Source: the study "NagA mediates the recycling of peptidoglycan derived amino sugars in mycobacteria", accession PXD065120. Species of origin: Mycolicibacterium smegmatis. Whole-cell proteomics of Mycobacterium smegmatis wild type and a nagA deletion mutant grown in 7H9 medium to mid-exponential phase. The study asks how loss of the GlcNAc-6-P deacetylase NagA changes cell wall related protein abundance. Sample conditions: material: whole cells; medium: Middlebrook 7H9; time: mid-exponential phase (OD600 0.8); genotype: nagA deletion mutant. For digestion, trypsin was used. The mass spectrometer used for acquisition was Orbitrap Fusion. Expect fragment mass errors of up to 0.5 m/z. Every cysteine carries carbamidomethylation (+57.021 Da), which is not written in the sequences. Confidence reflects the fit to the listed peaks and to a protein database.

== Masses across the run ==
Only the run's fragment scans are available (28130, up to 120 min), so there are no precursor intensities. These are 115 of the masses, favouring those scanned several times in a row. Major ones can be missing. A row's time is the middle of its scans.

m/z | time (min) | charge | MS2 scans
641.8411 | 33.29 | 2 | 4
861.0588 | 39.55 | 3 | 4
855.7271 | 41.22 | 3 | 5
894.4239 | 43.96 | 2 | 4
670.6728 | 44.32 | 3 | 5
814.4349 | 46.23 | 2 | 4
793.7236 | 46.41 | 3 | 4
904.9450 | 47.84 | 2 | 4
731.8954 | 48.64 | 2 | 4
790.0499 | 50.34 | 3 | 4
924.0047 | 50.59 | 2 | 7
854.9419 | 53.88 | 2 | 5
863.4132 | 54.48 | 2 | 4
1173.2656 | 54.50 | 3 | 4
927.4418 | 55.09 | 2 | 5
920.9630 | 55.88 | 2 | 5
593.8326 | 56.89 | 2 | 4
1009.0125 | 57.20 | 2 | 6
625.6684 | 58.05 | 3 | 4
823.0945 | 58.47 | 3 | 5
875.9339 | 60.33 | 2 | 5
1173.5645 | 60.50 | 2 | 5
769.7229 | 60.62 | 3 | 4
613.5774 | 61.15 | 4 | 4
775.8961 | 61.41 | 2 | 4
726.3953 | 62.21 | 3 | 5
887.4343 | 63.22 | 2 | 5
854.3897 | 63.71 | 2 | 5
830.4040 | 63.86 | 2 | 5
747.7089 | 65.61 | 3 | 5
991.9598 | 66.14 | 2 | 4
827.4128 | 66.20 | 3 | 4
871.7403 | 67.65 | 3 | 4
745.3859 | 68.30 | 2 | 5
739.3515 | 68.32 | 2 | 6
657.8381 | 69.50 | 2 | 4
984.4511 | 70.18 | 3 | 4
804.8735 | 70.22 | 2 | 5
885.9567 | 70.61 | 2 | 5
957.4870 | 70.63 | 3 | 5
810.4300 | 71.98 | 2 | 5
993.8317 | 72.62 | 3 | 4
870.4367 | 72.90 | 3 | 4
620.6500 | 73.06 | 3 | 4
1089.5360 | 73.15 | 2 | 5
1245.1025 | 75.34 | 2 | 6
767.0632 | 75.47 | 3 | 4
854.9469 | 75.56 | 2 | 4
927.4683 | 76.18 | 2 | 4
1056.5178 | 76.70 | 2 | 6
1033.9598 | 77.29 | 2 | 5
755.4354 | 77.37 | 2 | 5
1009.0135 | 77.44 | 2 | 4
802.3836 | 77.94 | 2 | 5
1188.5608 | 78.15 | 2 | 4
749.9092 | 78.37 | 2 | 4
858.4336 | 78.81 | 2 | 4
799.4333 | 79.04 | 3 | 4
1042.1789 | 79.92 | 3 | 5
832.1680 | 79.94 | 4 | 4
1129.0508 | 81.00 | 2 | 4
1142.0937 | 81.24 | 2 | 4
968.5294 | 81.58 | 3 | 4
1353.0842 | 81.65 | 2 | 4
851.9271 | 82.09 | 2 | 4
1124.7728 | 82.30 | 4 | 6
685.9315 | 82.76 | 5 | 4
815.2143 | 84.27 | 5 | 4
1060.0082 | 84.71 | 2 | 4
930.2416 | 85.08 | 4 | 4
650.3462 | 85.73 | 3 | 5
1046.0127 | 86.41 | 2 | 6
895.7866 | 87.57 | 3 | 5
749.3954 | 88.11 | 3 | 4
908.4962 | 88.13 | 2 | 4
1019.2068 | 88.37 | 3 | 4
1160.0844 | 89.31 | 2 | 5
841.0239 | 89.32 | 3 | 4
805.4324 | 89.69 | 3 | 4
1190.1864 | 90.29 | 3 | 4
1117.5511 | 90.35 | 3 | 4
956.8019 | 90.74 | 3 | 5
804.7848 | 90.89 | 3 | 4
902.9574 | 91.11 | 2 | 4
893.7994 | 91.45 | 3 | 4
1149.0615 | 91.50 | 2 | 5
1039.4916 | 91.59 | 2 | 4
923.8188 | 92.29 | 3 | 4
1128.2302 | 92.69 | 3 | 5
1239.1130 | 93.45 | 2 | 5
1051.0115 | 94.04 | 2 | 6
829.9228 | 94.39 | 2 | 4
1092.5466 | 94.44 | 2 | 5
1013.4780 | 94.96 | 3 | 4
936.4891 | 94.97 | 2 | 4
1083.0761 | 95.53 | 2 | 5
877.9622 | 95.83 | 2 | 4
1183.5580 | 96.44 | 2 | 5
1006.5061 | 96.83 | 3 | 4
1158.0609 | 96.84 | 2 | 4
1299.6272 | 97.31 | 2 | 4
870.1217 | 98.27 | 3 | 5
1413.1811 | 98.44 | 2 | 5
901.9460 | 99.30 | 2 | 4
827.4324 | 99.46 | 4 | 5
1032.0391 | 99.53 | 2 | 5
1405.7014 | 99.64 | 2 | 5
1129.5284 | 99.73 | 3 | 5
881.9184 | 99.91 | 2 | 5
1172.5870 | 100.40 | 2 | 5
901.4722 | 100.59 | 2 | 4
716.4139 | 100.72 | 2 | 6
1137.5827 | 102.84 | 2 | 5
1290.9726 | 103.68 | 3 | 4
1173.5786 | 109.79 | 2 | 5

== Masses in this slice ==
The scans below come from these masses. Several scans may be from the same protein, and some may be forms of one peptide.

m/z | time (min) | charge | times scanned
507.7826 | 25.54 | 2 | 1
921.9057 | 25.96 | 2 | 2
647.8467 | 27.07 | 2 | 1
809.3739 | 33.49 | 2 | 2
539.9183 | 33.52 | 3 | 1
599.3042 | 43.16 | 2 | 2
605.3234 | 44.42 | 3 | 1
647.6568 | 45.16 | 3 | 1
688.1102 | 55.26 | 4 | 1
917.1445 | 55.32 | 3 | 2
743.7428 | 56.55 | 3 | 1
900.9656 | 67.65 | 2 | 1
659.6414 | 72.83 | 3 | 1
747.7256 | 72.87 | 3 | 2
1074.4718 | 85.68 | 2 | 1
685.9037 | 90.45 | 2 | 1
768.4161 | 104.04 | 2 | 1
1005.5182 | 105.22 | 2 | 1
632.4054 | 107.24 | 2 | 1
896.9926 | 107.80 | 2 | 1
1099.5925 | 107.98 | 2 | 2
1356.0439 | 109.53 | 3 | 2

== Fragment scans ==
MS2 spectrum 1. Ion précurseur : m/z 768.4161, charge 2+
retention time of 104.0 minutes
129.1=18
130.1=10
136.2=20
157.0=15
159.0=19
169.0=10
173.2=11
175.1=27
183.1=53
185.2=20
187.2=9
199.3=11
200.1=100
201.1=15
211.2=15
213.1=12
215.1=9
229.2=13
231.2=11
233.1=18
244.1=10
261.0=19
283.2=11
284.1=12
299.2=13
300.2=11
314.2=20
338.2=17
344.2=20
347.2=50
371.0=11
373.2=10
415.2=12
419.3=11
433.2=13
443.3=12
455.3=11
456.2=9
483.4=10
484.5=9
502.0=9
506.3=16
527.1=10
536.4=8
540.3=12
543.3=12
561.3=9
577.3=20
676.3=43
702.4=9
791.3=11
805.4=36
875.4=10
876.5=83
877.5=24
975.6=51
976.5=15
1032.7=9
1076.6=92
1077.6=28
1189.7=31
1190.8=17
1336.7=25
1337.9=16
Fragment ions: 200.1 -> b2, 1076.6 -> y10, 876.5 -> y8, 183.1 -> b2-NH3, 975.6 -> y9, 347.2 -> b3, 676.3 -> y6, 805.4 -> y7, 1189.7 -> y11, 1077.6 -> y10 isotope, 175.1 -> y1, 1336.7 -> y12, 877.5 -> y8 isotope, 577.3 -> y5, 1190.8 -> y11 isotope, 506.3 -> y4, 1337.9 -> y12 isotope, 976.5 -> y9 isotope, 543.3 -> b5-H2O, 443.3 -> b4-NH3, 419.3 -> y3, 561.3 -> b5
Best match: AQFLTVAEVASLMR, probability 99%
Source protein: Excisionase/Xis, DNA-binding protein (MSMEI_0921, I7G2S1)

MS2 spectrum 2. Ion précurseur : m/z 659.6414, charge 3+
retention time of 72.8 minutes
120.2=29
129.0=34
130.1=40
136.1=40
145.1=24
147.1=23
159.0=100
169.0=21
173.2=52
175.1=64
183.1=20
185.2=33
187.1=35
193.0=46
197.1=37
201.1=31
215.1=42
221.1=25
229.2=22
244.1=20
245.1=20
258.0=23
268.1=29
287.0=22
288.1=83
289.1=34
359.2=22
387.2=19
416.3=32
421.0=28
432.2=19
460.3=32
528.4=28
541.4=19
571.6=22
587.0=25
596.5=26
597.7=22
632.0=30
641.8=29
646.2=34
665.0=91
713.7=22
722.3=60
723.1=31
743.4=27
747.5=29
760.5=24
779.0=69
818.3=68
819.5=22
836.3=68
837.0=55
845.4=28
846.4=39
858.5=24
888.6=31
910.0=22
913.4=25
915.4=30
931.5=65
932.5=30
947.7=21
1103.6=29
Fragment ions: 665.0 -> y12++, 288.1 -> b3-H2O, 779.0 -> y14++, 836.3 -> y15++, 818.3 -> y8, 175.1 -> y1, 722.3 -> y13++, 646.2 -> y6, 416.3 -> y4, 915.4 -> y9, 421.0 -> b4, 743.4 -> y7-H2O, 819.5 -> y8 isotope, 910.0 -> y16++
Best match: TGFDIDWARPGDDDVAAR, probability 99%
Source protein: Amidohydrolase 2 (MSMEG_0362, A0QPD7)

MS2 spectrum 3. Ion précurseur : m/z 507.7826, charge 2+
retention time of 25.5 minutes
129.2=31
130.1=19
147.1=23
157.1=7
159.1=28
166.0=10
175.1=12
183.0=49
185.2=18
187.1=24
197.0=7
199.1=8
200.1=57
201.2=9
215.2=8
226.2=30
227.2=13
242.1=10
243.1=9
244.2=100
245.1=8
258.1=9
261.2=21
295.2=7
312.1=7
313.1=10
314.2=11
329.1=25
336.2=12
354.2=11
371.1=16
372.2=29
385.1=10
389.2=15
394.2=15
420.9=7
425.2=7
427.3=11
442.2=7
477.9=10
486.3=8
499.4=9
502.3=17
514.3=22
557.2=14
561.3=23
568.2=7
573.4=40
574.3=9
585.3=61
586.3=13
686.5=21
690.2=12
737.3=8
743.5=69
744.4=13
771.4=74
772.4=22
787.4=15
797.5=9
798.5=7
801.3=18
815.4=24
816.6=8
Fragment ions: 244.2 -> y2-NH3, 200.1 -> b2, 183.0 -> b2-NH3, 573.4 -> y5, 129.2 -> y1-H2O, 372.2 -> y3-NH3, 329.1 -> b3, 815.4 -> y7, 147.1 -> y1, 261.2 -> y2, 686.5 -> y6, 502.3 -> y4, 389.2 -> y3, 574.3 -> y5 isotope, 797.5 -> y7-H2O, 816.6 -> y7 isotope, 737.3 -> b7-NH3, 312.1 -> b3-NH3, 442.2 -> b4, 425.2 -> b4-NH3
Best match: AQEIALQNK, probability 99%
Source protein: Carboxyl transferase domain protein (MSMEG_4717, A0R1D9)

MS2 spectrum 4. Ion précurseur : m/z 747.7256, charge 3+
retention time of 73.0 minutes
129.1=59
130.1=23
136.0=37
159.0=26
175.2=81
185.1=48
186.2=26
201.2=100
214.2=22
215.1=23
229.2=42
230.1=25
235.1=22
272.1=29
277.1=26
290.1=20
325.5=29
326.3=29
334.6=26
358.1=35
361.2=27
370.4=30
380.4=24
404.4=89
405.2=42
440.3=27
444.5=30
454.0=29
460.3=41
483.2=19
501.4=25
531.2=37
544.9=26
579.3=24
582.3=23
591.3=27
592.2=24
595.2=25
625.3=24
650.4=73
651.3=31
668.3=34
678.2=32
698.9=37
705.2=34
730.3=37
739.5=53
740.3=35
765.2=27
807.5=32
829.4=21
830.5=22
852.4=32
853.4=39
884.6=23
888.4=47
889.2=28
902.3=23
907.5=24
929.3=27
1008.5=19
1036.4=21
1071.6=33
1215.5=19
Fragment ions: 175.2 -> y1, 129.1 -> a1, 739.5 -> y7, 888.4 -> b8, 460.3 -> y4, 531.2 -> y5, 668.3 -> y6, 852.4 -> y8, 370.4 -> y7++, 591.3 -> b5, 544.9 -> b10++, 501.4 -> b9++, 579.3 -> b11-H2O++, 380.4 -> b7++, 483.2 -> y9++
Best match: RSEFAPAELSSTLLAHAGVER, probability 99%
Source protein: Amidohydrolase 2 (MSMEG_0362, A0QPD7)

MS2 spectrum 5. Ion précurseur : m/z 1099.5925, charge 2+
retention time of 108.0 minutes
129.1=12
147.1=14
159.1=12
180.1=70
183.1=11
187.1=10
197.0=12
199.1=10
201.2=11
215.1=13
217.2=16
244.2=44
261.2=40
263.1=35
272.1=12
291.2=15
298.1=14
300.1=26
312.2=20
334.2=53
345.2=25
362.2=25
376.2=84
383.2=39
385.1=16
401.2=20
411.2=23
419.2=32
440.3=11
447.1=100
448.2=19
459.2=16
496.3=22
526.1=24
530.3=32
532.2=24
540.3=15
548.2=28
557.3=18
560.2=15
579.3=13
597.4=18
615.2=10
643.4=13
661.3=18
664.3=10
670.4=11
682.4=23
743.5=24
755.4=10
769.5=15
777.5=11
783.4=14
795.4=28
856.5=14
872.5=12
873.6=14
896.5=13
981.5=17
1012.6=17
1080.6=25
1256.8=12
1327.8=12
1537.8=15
Fragment ions: 447.1 -> b4, 376.2 -> b3, 244.2 -> y2, 261.2 -> b2, 419.2 -> a4, 345.2 -> y3, 532.2 -> a5, 743.5 -> y6, 448.2 -> b4 isotope, 661.3 -> b6, 557.3 -> y5, 1012.6 -> y9, 540.3 -> y5-NH3, 560.2 -> b5, 1537.8 -> y14, 769.5 -> y14++, 147.1 -> y1, 856.5 -> y7, 643.4 -> b6-H2O, 1256.8 -> y11, 159.1 -> Imm-W, 129.1 -> y1-H2O, 1327.8 -> y12, 440.3 -> y4-H2O, 664.3 -> y12++
Best match: LM[Oxidation]DAITPLAEDGVIWVLTPK, probability 99%
Source protein: DUF3052 domain-containing protein (MSMEI_4221, I7G4W9)

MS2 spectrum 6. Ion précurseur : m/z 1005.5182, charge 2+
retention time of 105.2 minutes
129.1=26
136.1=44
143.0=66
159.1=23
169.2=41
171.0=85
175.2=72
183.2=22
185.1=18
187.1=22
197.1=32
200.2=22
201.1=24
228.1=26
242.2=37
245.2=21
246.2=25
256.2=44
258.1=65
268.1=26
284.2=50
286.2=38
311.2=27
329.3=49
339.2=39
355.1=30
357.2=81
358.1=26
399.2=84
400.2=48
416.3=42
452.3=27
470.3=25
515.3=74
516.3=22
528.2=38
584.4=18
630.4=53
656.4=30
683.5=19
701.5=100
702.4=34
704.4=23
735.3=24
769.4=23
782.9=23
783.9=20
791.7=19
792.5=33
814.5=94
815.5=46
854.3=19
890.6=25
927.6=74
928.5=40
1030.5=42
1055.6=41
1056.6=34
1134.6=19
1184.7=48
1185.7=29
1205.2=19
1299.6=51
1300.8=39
Fragment ions: 701.5 -> y7, 814.5 -> y8, 171.0 -> b2, 357.2 -> b4, 515.3 -> y5, 927.6 -> y9, 175.2 -> y1, 143.0 -> a2, 630.4 -> y6, 1299.6 -> y12, 1184.7 -> y11, 815.5 -> y8 isotope, 256.2 -> y2-H2O, 416.3 -> y4, 1055.6 -> y10, 928.5 -> y9 isotope, 1300.8 -> y12 isotope, 339.2 -> b4-H2O, 528.2 -> y10++, 242.2 -> b3, 702.4 -> y7 isotope, 1056.6 -> y10 isotope, 1185.7 -> y11 isotope, 358.1 -> b4 isotope, 159.1 -> Imm-W, 516.3 -> y5 isotope, 683.5 -> y7-H2O or a7
Best match: AVADAPWDEQLLADVAAVR, probability 99%
Source protein: Probable S-adenosylmethionine-dependent methyltransferase MSMEG_2350/MSMEI_2290 (MSMEG_2350, A0QUV5)

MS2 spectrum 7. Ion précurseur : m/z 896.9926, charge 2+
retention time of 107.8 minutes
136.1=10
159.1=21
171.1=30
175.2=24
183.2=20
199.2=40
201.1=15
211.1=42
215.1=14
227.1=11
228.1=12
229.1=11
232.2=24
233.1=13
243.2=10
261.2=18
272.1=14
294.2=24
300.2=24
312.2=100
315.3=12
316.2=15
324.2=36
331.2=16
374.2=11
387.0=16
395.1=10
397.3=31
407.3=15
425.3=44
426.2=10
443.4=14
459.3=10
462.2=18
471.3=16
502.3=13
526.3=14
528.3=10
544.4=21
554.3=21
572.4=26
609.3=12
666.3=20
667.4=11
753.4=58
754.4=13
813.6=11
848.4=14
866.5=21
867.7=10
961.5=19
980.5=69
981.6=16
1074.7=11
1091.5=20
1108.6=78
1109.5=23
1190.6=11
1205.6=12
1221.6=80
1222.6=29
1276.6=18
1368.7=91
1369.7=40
Fragment ions: 312.2 -> b3, 1368.7 -> y12, 1221.6 -> y11, 1108.6 -> y10, 980.5 -> y9, 753.4 -> y7, 425.3 -> b4, 199.2 -> b2, 1369.7 -> y12 isotope, 397.3 -> a4, 171.1 -> a2, 1222.6 -> y11 isotope, 572.4 -> b5, 232.2 -> y2, 175.2 -> y1, 294.2 -> b3-H2O, 1109.5 -> y10 isotope, 544.4 -> a5, 554.3 -> b5-H2O, 866.5 -> y8, 1091.5 -> y10-NH3, 666.3 -> y6, 462.2 -> y4, 331.2 -> y3, 981.6 -> y9 isotope, 407.3 -> b4-H2O, 215.1 -> y2-NH3, 754.4 -> y7 isotope, 609.3 -> y5, 813.6 -> b7, 426.2 -> b4 isotope, 867.7 -> y8 isotope
Best match: TPLLFLQNISGFMVGR, probability 99%
Source protein: Carboxyl transferase domain protein (MSMEG_4717, A0R1D9)

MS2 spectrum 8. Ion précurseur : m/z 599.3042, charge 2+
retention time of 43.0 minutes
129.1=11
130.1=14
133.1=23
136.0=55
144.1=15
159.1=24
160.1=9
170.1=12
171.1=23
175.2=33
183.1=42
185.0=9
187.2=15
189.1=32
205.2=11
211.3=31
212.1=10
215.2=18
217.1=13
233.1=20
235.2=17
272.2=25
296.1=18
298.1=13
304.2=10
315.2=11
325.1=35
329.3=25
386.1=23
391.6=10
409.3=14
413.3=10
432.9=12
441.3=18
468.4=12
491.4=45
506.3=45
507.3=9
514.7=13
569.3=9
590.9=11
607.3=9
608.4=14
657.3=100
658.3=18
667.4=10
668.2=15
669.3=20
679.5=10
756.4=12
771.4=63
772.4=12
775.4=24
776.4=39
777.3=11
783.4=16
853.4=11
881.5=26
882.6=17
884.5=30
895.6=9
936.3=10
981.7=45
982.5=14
Fragment ions: 657.3 -> y5, 771.4 -> y6, 981.7 -> y8, 491.4 -> y8++, 175.2 -> y1, 189.1 -> a2, 884.5 -> y7, 329.3 -> y5++, 658.3 -> y5 isotope, 296.1 -> b3-H2O, 982.5 -> y8 isotope, 409.3 -> b4-H2O, 217.1 -> b2, 772.4 -> y6 isotope, 413.3 -> y3
Best match: DTPLNPFHTR, probability 99%
Source protein: Probable S-adenosylmethionine-dependent methyltransferase MSMEG_2350/MSMEI_2290 (MSMEG_2350, A0QUV5)

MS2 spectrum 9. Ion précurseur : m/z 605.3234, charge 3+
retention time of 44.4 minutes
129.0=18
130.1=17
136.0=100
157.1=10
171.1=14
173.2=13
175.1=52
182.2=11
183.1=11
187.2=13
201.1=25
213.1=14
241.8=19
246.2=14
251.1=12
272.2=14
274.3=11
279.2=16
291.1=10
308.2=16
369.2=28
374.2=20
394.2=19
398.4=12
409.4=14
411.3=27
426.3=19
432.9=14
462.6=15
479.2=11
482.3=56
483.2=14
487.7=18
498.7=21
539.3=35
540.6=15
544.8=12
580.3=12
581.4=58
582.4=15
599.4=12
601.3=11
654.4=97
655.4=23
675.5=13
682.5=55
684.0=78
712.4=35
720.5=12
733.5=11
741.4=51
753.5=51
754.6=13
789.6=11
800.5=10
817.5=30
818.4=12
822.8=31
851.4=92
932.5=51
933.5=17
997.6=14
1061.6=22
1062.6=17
Fragment ions: 136.0 -> Imm-Y, 654.4 -> b6, 581.4 -> y5, 482.3 -> y4, 682.5 -> y6, 175.1 -> y1, 753.5 -> y7, 932.5 -> b8, 539.3 -> b5, 817.5 -> b7, 369.2 -> b3, 411.3 -> y3, 655.4 -> b6 isotope, 1061.6 -> b9, 426.3 -> b4, 241.8 -> y4++, 1062.6 -> b9 isotope, 933.5 -> b8 isotope, 582.4 -> y5 isotope, 483.2 -> y4 isotope, 409.4 -> b7++ or b4-NH3, 997.6 -> y9, 432.9 -> y8-H2O++, 754.6 -> y7 isotope, 398.4 -> a4, 599.4 -> prec-H2O+++, 818.4 -> b7 isotope, 274.3 -> y2, 800.5 -> b7-NH3
Best match: RVIGLDYDEATVAHVR, probability 99%
Source protein: Probable S-adenosylmethionine-dependent methyltransferase MSMEG_2350/MSMEI_2290 (MSMEG_2350, A0QUV5)

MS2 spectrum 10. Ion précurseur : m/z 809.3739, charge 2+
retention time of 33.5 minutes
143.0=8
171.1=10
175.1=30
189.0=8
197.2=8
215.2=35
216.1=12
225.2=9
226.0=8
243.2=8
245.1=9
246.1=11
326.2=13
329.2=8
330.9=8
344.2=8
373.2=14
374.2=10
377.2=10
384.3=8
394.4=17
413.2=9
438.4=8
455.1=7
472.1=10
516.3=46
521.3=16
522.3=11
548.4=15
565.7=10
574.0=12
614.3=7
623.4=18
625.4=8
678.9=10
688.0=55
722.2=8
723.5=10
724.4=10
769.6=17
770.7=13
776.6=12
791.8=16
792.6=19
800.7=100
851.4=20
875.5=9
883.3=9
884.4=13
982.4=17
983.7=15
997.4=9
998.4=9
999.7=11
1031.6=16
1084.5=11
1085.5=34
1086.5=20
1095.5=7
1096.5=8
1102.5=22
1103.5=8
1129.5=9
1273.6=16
Fragment ions: 800.7 -> prec-H2O++, 688.0 -> y11++, 516.3 -> y4, 215.2 -> y2-NH3, 1085.5 -> b9-NH3, 175.1 -> y1, 1102.5 -> b9, 1086.5 -> b9-NH3 isotope, 623.4 -> y10++, 394.4 -> y6++, 982.4 -> y8-NH3, 373.2 -> b3, 884.4 -> y7-H2O, 574.0 -> y9++, 999.7 -> y8, 1084.5 -> b9-H2O, 472.1 -> b4, 1129.5 -> y9-NH3, 1103.5 -> b9 isotope, 455.1 -> b4-NH3
Best match: QDEVFPDRDHFGR, probability 99%
Source protein: Carboxyl transferase domain protein (MSMEG_4717, A0R1D9)

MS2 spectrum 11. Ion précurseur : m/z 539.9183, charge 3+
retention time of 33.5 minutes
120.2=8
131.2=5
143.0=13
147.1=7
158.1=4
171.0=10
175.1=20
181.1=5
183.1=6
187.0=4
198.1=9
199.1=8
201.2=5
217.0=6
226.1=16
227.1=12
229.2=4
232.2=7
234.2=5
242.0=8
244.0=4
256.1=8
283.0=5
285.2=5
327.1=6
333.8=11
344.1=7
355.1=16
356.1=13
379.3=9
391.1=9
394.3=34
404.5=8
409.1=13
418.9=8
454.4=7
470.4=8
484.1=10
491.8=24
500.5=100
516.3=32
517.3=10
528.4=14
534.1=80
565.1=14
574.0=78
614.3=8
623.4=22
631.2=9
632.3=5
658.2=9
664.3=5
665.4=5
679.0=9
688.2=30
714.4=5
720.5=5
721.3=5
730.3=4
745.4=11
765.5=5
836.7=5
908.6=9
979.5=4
The same neutral mass as scan 10, in a different charge state and at about the same time. Shared peaks include that scan's y1, y4, y6++, y9++, y10++ and y11++.
Fragment ions: 500.5 -> y8++, 534.1 -> prec-H2O+++, 574.0 -> y9++, 394.3 -> y6++, 516.3 -> y4, 688.2 -> y11++, 623.4 -> y10++, 175.1 -> y1, 355.1 -> b3-H2O, 226.1 -> b2-H2O, 745.4 -> y12++, 517.3 -> y4 isotope, 679.0 -> y11-H2O++, 631.2 -> y5, 379.3 -> y3, 614.3 -> y5-NH3 or y10-H2O++, 120.2 -> Imm-F, 232.2 -> y2, 632.3 -> y5 isotope, 244.0 -> b2, 158.1 -> y1-NH3
Best match: QDEVFPDRDHFGR, probability 99%
Source protein: Carboxyl transferase domain protein (MSMEG_4717, A0R1D9)

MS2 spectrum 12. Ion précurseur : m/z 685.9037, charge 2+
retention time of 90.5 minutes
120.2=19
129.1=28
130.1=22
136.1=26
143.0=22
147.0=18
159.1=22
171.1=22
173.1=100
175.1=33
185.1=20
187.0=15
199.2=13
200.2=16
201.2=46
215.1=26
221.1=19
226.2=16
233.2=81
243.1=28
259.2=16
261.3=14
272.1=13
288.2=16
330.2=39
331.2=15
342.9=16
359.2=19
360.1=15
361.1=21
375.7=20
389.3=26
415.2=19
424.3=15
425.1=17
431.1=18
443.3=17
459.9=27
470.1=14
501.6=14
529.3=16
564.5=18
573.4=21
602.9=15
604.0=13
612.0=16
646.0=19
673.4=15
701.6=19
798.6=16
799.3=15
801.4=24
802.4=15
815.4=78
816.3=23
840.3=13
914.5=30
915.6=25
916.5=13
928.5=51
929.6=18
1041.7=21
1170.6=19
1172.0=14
Fragment ions: 173.1 -> a2, 815.4 -> y7, 928.5 -> y8, 201.2 -> b2, 330.2 -> b3, 175.1 -> y1, 389.3 -> y3, 816.3 -> y7 isotope, 1041.7 -> y9, 573.4 -> y5, 1170.6 -> y10, 415.2 -> a4, 929.6 -> y8 isotope, 443.3 -> b4, 798.6 -> b7 or y7-NH3, 288.2 -> y2
Best match: SIELINQLATLR, probability 99%
Source protein: Aminoglycoside phosphotransferase (MSMEG_1938, A0QTR6)

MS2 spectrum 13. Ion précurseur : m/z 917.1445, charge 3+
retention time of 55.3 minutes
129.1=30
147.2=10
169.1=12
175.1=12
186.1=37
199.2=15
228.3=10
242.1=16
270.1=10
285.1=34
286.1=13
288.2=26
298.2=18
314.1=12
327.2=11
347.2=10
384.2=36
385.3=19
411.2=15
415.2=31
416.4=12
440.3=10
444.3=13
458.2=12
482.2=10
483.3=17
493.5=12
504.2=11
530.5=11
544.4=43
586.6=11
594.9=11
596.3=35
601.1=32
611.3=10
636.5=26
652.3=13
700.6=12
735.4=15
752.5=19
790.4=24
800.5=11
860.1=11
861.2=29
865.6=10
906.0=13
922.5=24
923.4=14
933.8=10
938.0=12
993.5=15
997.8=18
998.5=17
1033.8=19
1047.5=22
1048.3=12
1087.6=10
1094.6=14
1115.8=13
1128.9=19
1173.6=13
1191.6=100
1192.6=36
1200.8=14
Fragment ions: 1191.6 -> y12, 544.4 -> b11++, 384.2 -> b4, 1192.6 -> y12 isotope, 596.3 -> y12++, 601.1 -> b12++, 129.1 -> y1-H2O, 636.5 -> b13++, 288.2 -> y3-NH3, 922.5 -> y9, 790.4 -> b8, 752.5 -> y7, 993.5 -> y10, 735.4 -> y7-NH3 or b15-H2O++, 923.4 -> y9 isotope, 1200.8 -> b12, 1094.6 -> y11, 1173.6 -> y12-H2O, 444.3 -> b9++, 865.6 -> y8, 147.2 -> y1, 270.1 -> b3-NH3, 1087.6 -> b11
Best match: TGKPGHVLPAEIAESAPTAGLMQTSSAK, probability 99%
Source protein: DUF3052 domain-containing protein (MSMEI_4221, I7G4W9)

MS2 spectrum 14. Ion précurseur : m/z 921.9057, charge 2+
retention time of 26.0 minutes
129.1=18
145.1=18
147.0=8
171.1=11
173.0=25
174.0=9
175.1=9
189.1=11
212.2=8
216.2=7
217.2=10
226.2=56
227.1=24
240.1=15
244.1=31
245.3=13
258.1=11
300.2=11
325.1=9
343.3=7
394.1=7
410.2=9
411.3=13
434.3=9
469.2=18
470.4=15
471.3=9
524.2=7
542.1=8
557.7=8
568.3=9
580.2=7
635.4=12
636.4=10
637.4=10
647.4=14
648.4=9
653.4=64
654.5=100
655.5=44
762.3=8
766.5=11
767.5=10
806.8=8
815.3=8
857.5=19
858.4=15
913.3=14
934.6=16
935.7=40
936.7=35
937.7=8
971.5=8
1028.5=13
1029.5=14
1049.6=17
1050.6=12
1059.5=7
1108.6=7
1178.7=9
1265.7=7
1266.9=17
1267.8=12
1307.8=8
Fragment ions: 857.5 -> y7, 240.1 -> b2-H2O, 647.4 -> y11++, 1028.5 -> y9, 258.1 -> b2, 434.3 -> y4, 175.1 -> y1, 815.3 -> b6, 971.5 -> y8, 580.2 -> y5-NH3
Best match: EQYEHQGNPYYSTAR, probability 90%
Source protein: Carboxyl transferase domain protein (MSMEG_4717, A0R1D9)

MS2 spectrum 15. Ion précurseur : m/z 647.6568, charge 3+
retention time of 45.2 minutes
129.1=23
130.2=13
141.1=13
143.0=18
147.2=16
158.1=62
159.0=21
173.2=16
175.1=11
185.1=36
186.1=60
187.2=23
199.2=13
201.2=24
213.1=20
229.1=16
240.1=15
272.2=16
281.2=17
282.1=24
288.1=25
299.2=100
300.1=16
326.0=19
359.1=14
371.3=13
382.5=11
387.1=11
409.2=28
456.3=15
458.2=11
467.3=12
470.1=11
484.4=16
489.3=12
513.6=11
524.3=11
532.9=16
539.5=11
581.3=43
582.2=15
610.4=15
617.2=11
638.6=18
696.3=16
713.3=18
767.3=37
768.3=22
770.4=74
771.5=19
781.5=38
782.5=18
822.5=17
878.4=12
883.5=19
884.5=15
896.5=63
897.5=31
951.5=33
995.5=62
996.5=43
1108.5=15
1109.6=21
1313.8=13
Fragment ions: 770.4 -> y8, 186.1 -> y3++, 581.3 -> y5-H2O, 129.1 -> y1-H2O, 883.5 -> y9, 771.5 -> y8 isotope, 713.3 -> y7, 143.0 -> b2, 484.4 -> y4, 696.3 -> y7-NH3, 147.2 -> y1, 610.4 -> b7-H2O, 456.3 -> b10-H2O++, 582.2 -> y5-H2O isotope, 1313.8 -> y13, 371.3 -> y3, 467.3 -> y4-NH3
Best match: AATGEVVTAEELGGGDLHSK, probability 90%
Source protein: Carboxyl transferase domain protein (MSMEG_4717, A0R1D9)

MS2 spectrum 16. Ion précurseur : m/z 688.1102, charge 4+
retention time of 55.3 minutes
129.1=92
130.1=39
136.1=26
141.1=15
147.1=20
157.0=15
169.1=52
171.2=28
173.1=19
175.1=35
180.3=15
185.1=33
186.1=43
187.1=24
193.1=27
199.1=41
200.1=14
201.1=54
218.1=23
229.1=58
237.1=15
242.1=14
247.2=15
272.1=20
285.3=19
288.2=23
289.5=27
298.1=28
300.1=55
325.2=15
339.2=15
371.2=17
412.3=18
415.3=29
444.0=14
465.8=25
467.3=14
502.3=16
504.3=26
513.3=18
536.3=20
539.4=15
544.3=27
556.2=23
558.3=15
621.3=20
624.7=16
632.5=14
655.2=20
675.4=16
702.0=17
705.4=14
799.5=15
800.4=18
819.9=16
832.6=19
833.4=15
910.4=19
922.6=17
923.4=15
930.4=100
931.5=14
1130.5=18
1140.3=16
The same neutral mass as scan 13, at another charge and at about the same time. Recurring here: that scan's b11++, y1 and y9.
Fragment ions: 129.1 -> y1-H2O, 201.1 -> y2-NH3, 544.3 -> b11++, 218.1 -> y2, 288.2 -> y3-NH3, 621.3 -> y6, 147.1 -> y1, 922.6 -> y9, 675.4 -> y14++, 141.1 -> b2-H2O, 247.2 -> y5++, 339.2 -> b7++
Best match: TGKPGHVLPAEIAESAPTAGLMQTSSAK, probability 90%
Source protein: DUF3052 domain-containing protein (MSMEI_4221, I7G4W9)

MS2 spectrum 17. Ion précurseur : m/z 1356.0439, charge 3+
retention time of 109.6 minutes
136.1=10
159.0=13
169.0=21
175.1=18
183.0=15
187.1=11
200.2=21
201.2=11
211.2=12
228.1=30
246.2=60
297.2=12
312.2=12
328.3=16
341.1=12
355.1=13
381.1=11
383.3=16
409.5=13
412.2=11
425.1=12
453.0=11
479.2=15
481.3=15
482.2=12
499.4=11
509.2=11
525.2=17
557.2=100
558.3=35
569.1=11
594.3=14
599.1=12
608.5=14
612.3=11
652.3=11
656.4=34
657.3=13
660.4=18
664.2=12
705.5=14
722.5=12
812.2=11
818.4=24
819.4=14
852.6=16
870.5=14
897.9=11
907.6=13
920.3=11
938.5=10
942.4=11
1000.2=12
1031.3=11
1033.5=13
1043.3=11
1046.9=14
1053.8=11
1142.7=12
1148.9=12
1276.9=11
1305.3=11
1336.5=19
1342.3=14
Fragment ions: 557.2 -> y5, 246.2 -> y2, 558.3 -> y5 isotope, 656.4 -> y6, 228.1 -> b2, 175.1 -> y1, 481.3 -> b5-H2O, 594.3 -> b6-H2O, 870.5 -> y8, 1033.5 -> y9, 159.0 -> Imm-W, 657.3 -> y6 isotope, 612.3 -> b6, 938.5 -> a10, 136.1 -> Imm-Y
Best match: NIVATLGPAEPPPWQVLPAVDPIADQTELYDVVPVDAR, probability 60% / none of these, probability 40%
Source protein: Carboxyl transferase domain protein (MSMEG_4717, A0R1D9), if the peptide is right

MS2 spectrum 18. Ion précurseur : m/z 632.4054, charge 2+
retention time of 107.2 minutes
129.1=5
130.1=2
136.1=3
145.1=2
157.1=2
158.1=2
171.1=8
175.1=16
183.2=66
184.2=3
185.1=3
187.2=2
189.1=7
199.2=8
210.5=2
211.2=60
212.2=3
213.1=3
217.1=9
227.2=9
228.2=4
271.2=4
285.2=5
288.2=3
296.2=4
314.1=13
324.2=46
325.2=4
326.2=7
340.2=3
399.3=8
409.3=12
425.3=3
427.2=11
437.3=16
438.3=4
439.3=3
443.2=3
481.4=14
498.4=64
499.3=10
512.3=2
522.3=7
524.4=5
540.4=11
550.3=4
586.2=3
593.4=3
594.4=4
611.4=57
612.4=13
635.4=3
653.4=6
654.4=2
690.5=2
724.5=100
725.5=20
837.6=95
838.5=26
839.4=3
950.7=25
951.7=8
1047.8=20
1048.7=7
Fragment ions: 724.5 -> y6, 837.6 -> y7, 498.4 -> y4, 611.4 -> y5, 838.5 -> y7 isotope, 950.7 -> y8, 725.5 -> y6 isotope, 1047.8 -> y9, 175.1 -> y1, 481.4 -> y4-NH3, 612.4 -> y5 isotope, 314.1 -> b3, 409.3 -> b4-H2O, 540.4 -> b5, 427.2 -> b4, 499.3 -> y4 isotope, 217.1 -> b2, 951.7 -> y8 isotope, 399.3 -> a4, 199.2 -> b2-H2O, 1048.7 -> y9 isotope, 522.3 -> b5-H2O, 189.1 -> a2, 653.4 -> b6, 524.4 -> y9++, 296.2 -> b3-H2O, 271.2 -> y2-NH3, 594.4 -> y5-NH3, 288.2 -> y2, 593.4 -> y5-H2O, 635.4 -> b6-H2O, 157.1 -> y1-H2O, 654.4 -> b6 isotope
Best match: TDPLLLLPLLR, probability 99%
Source protein: Amidohydrolase 2 (MSMEG_0362, A0QPD7)

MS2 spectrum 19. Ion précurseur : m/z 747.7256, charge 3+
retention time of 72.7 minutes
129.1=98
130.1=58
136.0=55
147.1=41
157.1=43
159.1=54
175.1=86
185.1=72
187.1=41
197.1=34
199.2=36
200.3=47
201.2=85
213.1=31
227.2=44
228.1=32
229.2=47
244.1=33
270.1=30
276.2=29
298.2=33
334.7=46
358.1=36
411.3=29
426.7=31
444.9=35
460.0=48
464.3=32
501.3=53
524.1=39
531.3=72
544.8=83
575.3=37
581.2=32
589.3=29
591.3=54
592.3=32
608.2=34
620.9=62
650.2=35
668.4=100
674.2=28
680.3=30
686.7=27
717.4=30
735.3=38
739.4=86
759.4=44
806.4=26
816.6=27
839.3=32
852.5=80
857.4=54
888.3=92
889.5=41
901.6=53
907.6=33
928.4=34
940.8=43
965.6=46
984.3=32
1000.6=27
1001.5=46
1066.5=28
Same precursor as scan 4 and at about the same time. Recurring here: scan 4's b5, b9++, b10++, y1, y5, y6, y7 and y8.
Fragment ions: 668.4 -> y6, 129.1 -> a1, 175.1 -> y1, 739.4 -> y7, 544.8 -> b10++, 852.5 -> y8, 531.3 -> y5, 620.9 -> y12++, 591.3 -> b5, 501.3 -> b9++, 965.6 -> y9, 1001.5 -> b9, 759.4 -> b7, 157.1 -> y1-H2O, 187.1 -> b3++, 444.9 -> b8++, 244.1 -> b2, 1066.5 -> y10, 686.7 -> b13-H2O++ or b13-NH3++
Best match: RSEFAPAELSSTLLAHAGVER, probability 99%
Source protein: Amidohydrolase 2 (MSMEG_0362, A0QPD7)

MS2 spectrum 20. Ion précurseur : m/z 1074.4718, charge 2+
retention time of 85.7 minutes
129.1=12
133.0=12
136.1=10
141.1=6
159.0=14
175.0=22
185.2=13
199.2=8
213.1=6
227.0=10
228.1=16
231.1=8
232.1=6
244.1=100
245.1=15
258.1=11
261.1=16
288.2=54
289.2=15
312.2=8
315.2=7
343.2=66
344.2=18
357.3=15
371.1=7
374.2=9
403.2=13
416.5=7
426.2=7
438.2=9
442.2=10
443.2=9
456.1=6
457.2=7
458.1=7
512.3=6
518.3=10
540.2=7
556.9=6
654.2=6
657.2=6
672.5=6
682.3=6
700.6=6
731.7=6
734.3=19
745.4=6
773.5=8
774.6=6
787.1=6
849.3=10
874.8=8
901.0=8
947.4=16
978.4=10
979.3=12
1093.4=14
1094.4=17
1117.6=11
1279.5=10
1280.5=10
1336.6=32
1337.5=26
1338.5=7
Fragment ions: 244.1 -> b2, 343.2 -> b3, 288.2 -> y2, 1336.6 -> y11, 1337.5 -> y11 isotope, 175.0 -> y1, 734.3 -> y6, 159.0 -> Imm-W, 1093.4 -> y9, 403.2 -> y3, 518.3 -> y4, 442.2 -> b4, 849.3 -> y7, 227.0 -> b2-NH3, 1280.5 -> y10 isotope, 1279.5 -> y10, 978.4 -> y8, 315.2 -> a3, 682.3 -> b6-NH3
Best match: DQVVQELGWDEDTDDDIR, probability 99%
Source protein: DUF3052 domain-containing protein (MSMEI_4221, I7G4W9)

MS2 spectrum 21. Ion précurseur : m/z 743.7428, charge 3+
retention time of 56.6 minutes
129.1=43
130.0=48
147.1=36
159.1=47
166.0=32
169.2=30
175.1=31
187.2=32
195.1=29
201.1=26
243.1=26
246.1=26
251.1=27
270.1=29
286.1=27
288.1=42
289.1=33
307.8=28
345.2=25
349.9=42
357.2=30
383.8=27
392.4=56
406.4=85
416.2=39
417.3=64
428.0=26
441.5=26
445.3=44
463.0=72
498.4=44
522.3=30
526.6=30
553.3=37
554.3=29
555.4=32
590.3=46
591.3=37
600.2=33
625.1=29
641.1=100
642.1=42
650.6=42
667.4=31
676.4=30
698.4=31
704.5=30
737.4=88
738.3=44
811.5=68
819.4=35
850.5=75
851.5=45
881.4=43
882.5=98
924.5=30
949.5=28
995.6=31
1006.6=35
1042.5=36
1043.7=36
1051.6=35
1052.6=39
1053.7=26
Fragment ions: 641.1 -> b13++, 737.4 -> y7, 406.4 -> b8++, 850.5 -> y8, 463.0 -> b9++, 811.5 -> b8, 590.3 -> y6, 851.5 -> y8 isotope, 738.3 -> y7 isotope, 445.3 -> b4, 498.4 -> b10++ or b15+++, 129.1 -> y1-H2O, 349.9 -> b7++, 147.1 -> y1, 1042.5 -> b21++, 1006.6 -> y10, 555.4 -> b11++, 698.4 -> b7, 995.6 -> b10, 924.5 -> b9, 949.5 -> y9, 251.1 -> b2, 246.1 -> y2
Best match: IHGHPVGIIANNGVLFGESAVK, probability 99%
Source protein: Carboxyl transferase domain protein (MSMEG_4717, A0R1D9)

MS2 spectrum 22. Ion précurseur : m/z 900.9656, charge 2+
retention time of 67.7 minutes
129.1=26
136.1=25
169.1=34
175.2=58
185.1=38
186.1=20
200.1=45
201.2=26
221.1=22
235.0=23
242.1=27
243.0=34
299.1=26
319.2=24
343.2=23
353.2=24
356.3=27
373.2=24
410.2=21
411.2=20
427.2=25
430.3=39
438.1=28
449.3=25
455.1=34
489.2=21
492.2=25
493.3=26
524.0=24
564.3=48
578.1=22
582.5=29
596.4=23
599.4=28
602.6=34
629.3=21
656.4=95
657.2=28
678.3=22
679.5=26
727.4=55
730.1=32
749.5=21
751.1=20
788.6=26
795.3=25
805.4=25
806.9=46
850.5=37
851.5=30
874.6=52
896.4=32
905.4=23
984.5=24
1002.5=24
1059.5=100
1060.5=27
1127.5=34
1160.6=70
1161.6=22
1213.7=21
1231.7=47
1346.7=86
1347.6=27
Fragment ions: 1059.5 -> y10, 656.4 -> y6, 1346.7 -> y13, 1160.6 -> y11, 175.2 -> y1, 727.4 -> y7, 874.6 -> y8, 1231.7 -> y12, 430.3 -> y4, 1127.5 -> b12-H2O, 657.2 -> y6 isotope, 356.3 -> b4, 1060.5 -> y10 isotope, 1347.6 -> y13 isotope, 299.1 -> b3, 427.2 -> a5, 1002.5 -> y9, 1161.6 -> y11 isotope, 1213.7 -> y12-H2O
Best match: LGQGVDATGQFAPEALAR, probability 99%
Source protein: Exopolyphosphatase 2 (MSMEG_5413, A0R3B6)

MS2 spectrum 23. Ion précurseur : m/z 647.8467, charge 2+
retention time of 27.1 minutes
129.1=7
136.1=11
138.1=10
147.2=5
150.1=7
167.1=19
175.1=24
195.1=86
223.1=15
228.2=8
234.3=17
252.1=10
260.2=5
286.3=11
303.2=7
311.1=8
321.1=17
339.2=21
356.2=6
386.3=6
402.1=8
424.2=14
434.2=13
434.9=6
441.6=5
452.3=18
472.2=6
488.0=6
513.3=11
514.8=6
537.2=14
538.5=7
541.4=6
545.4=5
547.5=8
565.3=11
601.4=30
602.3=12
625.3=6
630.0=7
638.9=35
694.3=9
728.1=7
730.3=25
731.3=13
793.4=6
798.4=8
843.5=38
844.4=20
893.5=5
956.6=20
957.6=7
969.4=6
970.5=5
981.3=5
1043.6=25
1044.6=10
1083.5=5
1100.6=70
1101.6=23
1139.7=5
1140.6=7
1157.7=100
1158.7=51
Fragment ions: 1157.7 -> y11, 195.1 -> b2, 1100.6 -> y10, 1158.7 -> y11 isotope, 843.5 -> y7, 638.9 -> prec-H2O++, 601.4 -> y5, 730.3 -> y6, 1043.6 -> y9, 175.1 -> y1, 1101.6 -> y10 isotope, 339.2 -> b4, 844.4 -> y7 isotope, 956.6 -> y8, 167.1 -> a2, 452.3 -> b5, 321.1 -> b4-H2O, 424.2 -> a5, 731.3 -> y6 isotope, 434.2 -> b5-H2O, 602.3 -> y5 isotope, 513.3 -> y4-NH3 or y9-H2O++, 565.3 -> b6, 1044.6 -> y9 isotope, 252.1 -> b3, 694.3 -> b7, 311.1 -> a4, 303.2 -> y2, 957.6 -> y8 isotope, 1140.6 -> y11-NH3, 1139.7 -> y11-H2O, 893.5 -> b9
Best match: HGGSIIEAQVQR, probability 99%
Source protein: Probable S-adenosylmethionine-dependent methyltransferase MSMEG_2350/MSMEI_2290 (MSMEG_2350, A0QUV5)

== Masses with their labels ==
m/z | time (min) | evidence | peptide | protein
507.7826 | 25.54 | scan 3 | AQEIALQNK | Carboxyl transferase domain protein (A0R1D9)
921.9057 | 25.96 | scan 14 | EQYEHQGNPYYSTAR | Carboxyl transferase domain protein (A0R1D9)
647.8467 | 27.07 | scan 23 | HGGSIIEAQVQR | MSMEG_2350
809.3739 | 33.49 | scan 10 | QDEVFPDRDHFGR | Carboxyl transferase domain protein (A0R1D9)
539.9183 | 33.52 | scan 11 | QDEVFPDRDHFGR | Carboxyl transferase domain protein (A0R1D9)
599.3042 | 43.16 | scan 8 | DTPLNPFHTR | MSMEG_2350
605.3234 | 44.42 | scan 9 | RVIGLDYDEATVAHVR | MSMEG_2350
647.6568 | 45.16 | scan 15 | AATGEVVTAEELGGGDLHSK | Carboxyl transferase domain protein (A0R1D9)
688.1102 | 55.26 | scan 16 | TGKPGHVLPAEIAESAPTAGLMQTSSAK | DUF3052 domain-containing protein (I7G4W9)
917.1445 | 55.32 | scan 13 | TGKPGHVLPAEIAESAPTAGLMQTSSAK | DUF3052 domain-containing protein (I7G4W9)
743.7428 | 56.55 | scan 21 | IHGHPVGIIANNGVLFGESAVK | Carboxyl transferase domain protein (A0R1D9)
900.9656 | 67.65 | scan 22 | LGQGVDATGQFAPEALAR | Exopolyphosphatase 2 (A0R3B6)
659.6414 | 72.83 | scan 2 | TGFDIDWARPGDDDVAAR | Amidohydrolase 2 (A0QPD7)
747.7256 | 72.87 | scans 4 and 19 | RSEFAPAELSSTLLAHAGVER | Amidohydrolase 2 (A0QPD7)
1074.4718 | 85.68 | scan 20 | DQVVQELGWDEDTDDDIR | DUF3052 domain-containing protein (I7G4W9)
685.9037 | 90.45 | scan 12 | SIELINQLATLR | Aminoglycoside phosphotransferase (A0QTR6)
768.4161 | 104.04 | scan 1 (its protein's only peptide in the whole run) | AQFLTVAEVASLMR | Excisionase/Xis, DNA-binding protein (I7G2S1) (rests on one peptide)
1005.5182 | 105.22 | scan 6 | AVADAPWDEQLLADVAAVR | MSMEG_2350
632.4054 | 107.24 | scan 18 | TDPLLLLPLLR | Amidohydrolase 2 (A0QPD7)
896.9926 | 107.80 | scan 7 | TPLLFLQNISGFMVGR | Carboxyl transferase domain protein (A0R1D9)
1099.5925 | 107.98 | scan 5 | LM[Oxidation]DAITPLAEDGVIWVLTPK | DUF3052 domain-containing protein (I7G4W9)
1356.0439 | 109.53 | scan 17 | NIVATLGPAEPPPWQVLPAVDPIADQTELYDVVPVDAR (uncertain) | Carboxyl transferase domain protein (A0R1D9), if the peptide is right

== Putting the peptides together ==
- Scans 2, 4, 18 and 19: 3 peptides of Amidohydrolase 2 (MSMEG_0362, A0QPD7). These scans cover residues 92-112, 189-206 and 255-265 of its 387 residues.
- Scans 3, 7, 10, 11, 14, 15 and 21: 6 peptides of Carboxyl transferase domain protein (MSMEG_4717, A0R1D9). These scans cover residues 114-122, 139-151, 207-226, 320-341, 354-369 and 461-475 of its 513 residues. Scan 17 may belong here too.
- Scans 5, 13, 16 and 20: 3 peptides of DUF3052 domain-containing protein (MSMEI_4221, I7G4W9). These scans cover residues 22-39 and 77-124 of its 145 residues.
- Scans 6, 8, 9 and 23: 4 peptides of Probable S-adenosylmethionine-dependent methyltransferase MSMEG_2350/MSMEI_2290 (MSMEG_2350, A0QUV5). These scans cover residues 69-84, 154-163 and 200-230 of its 257 residues.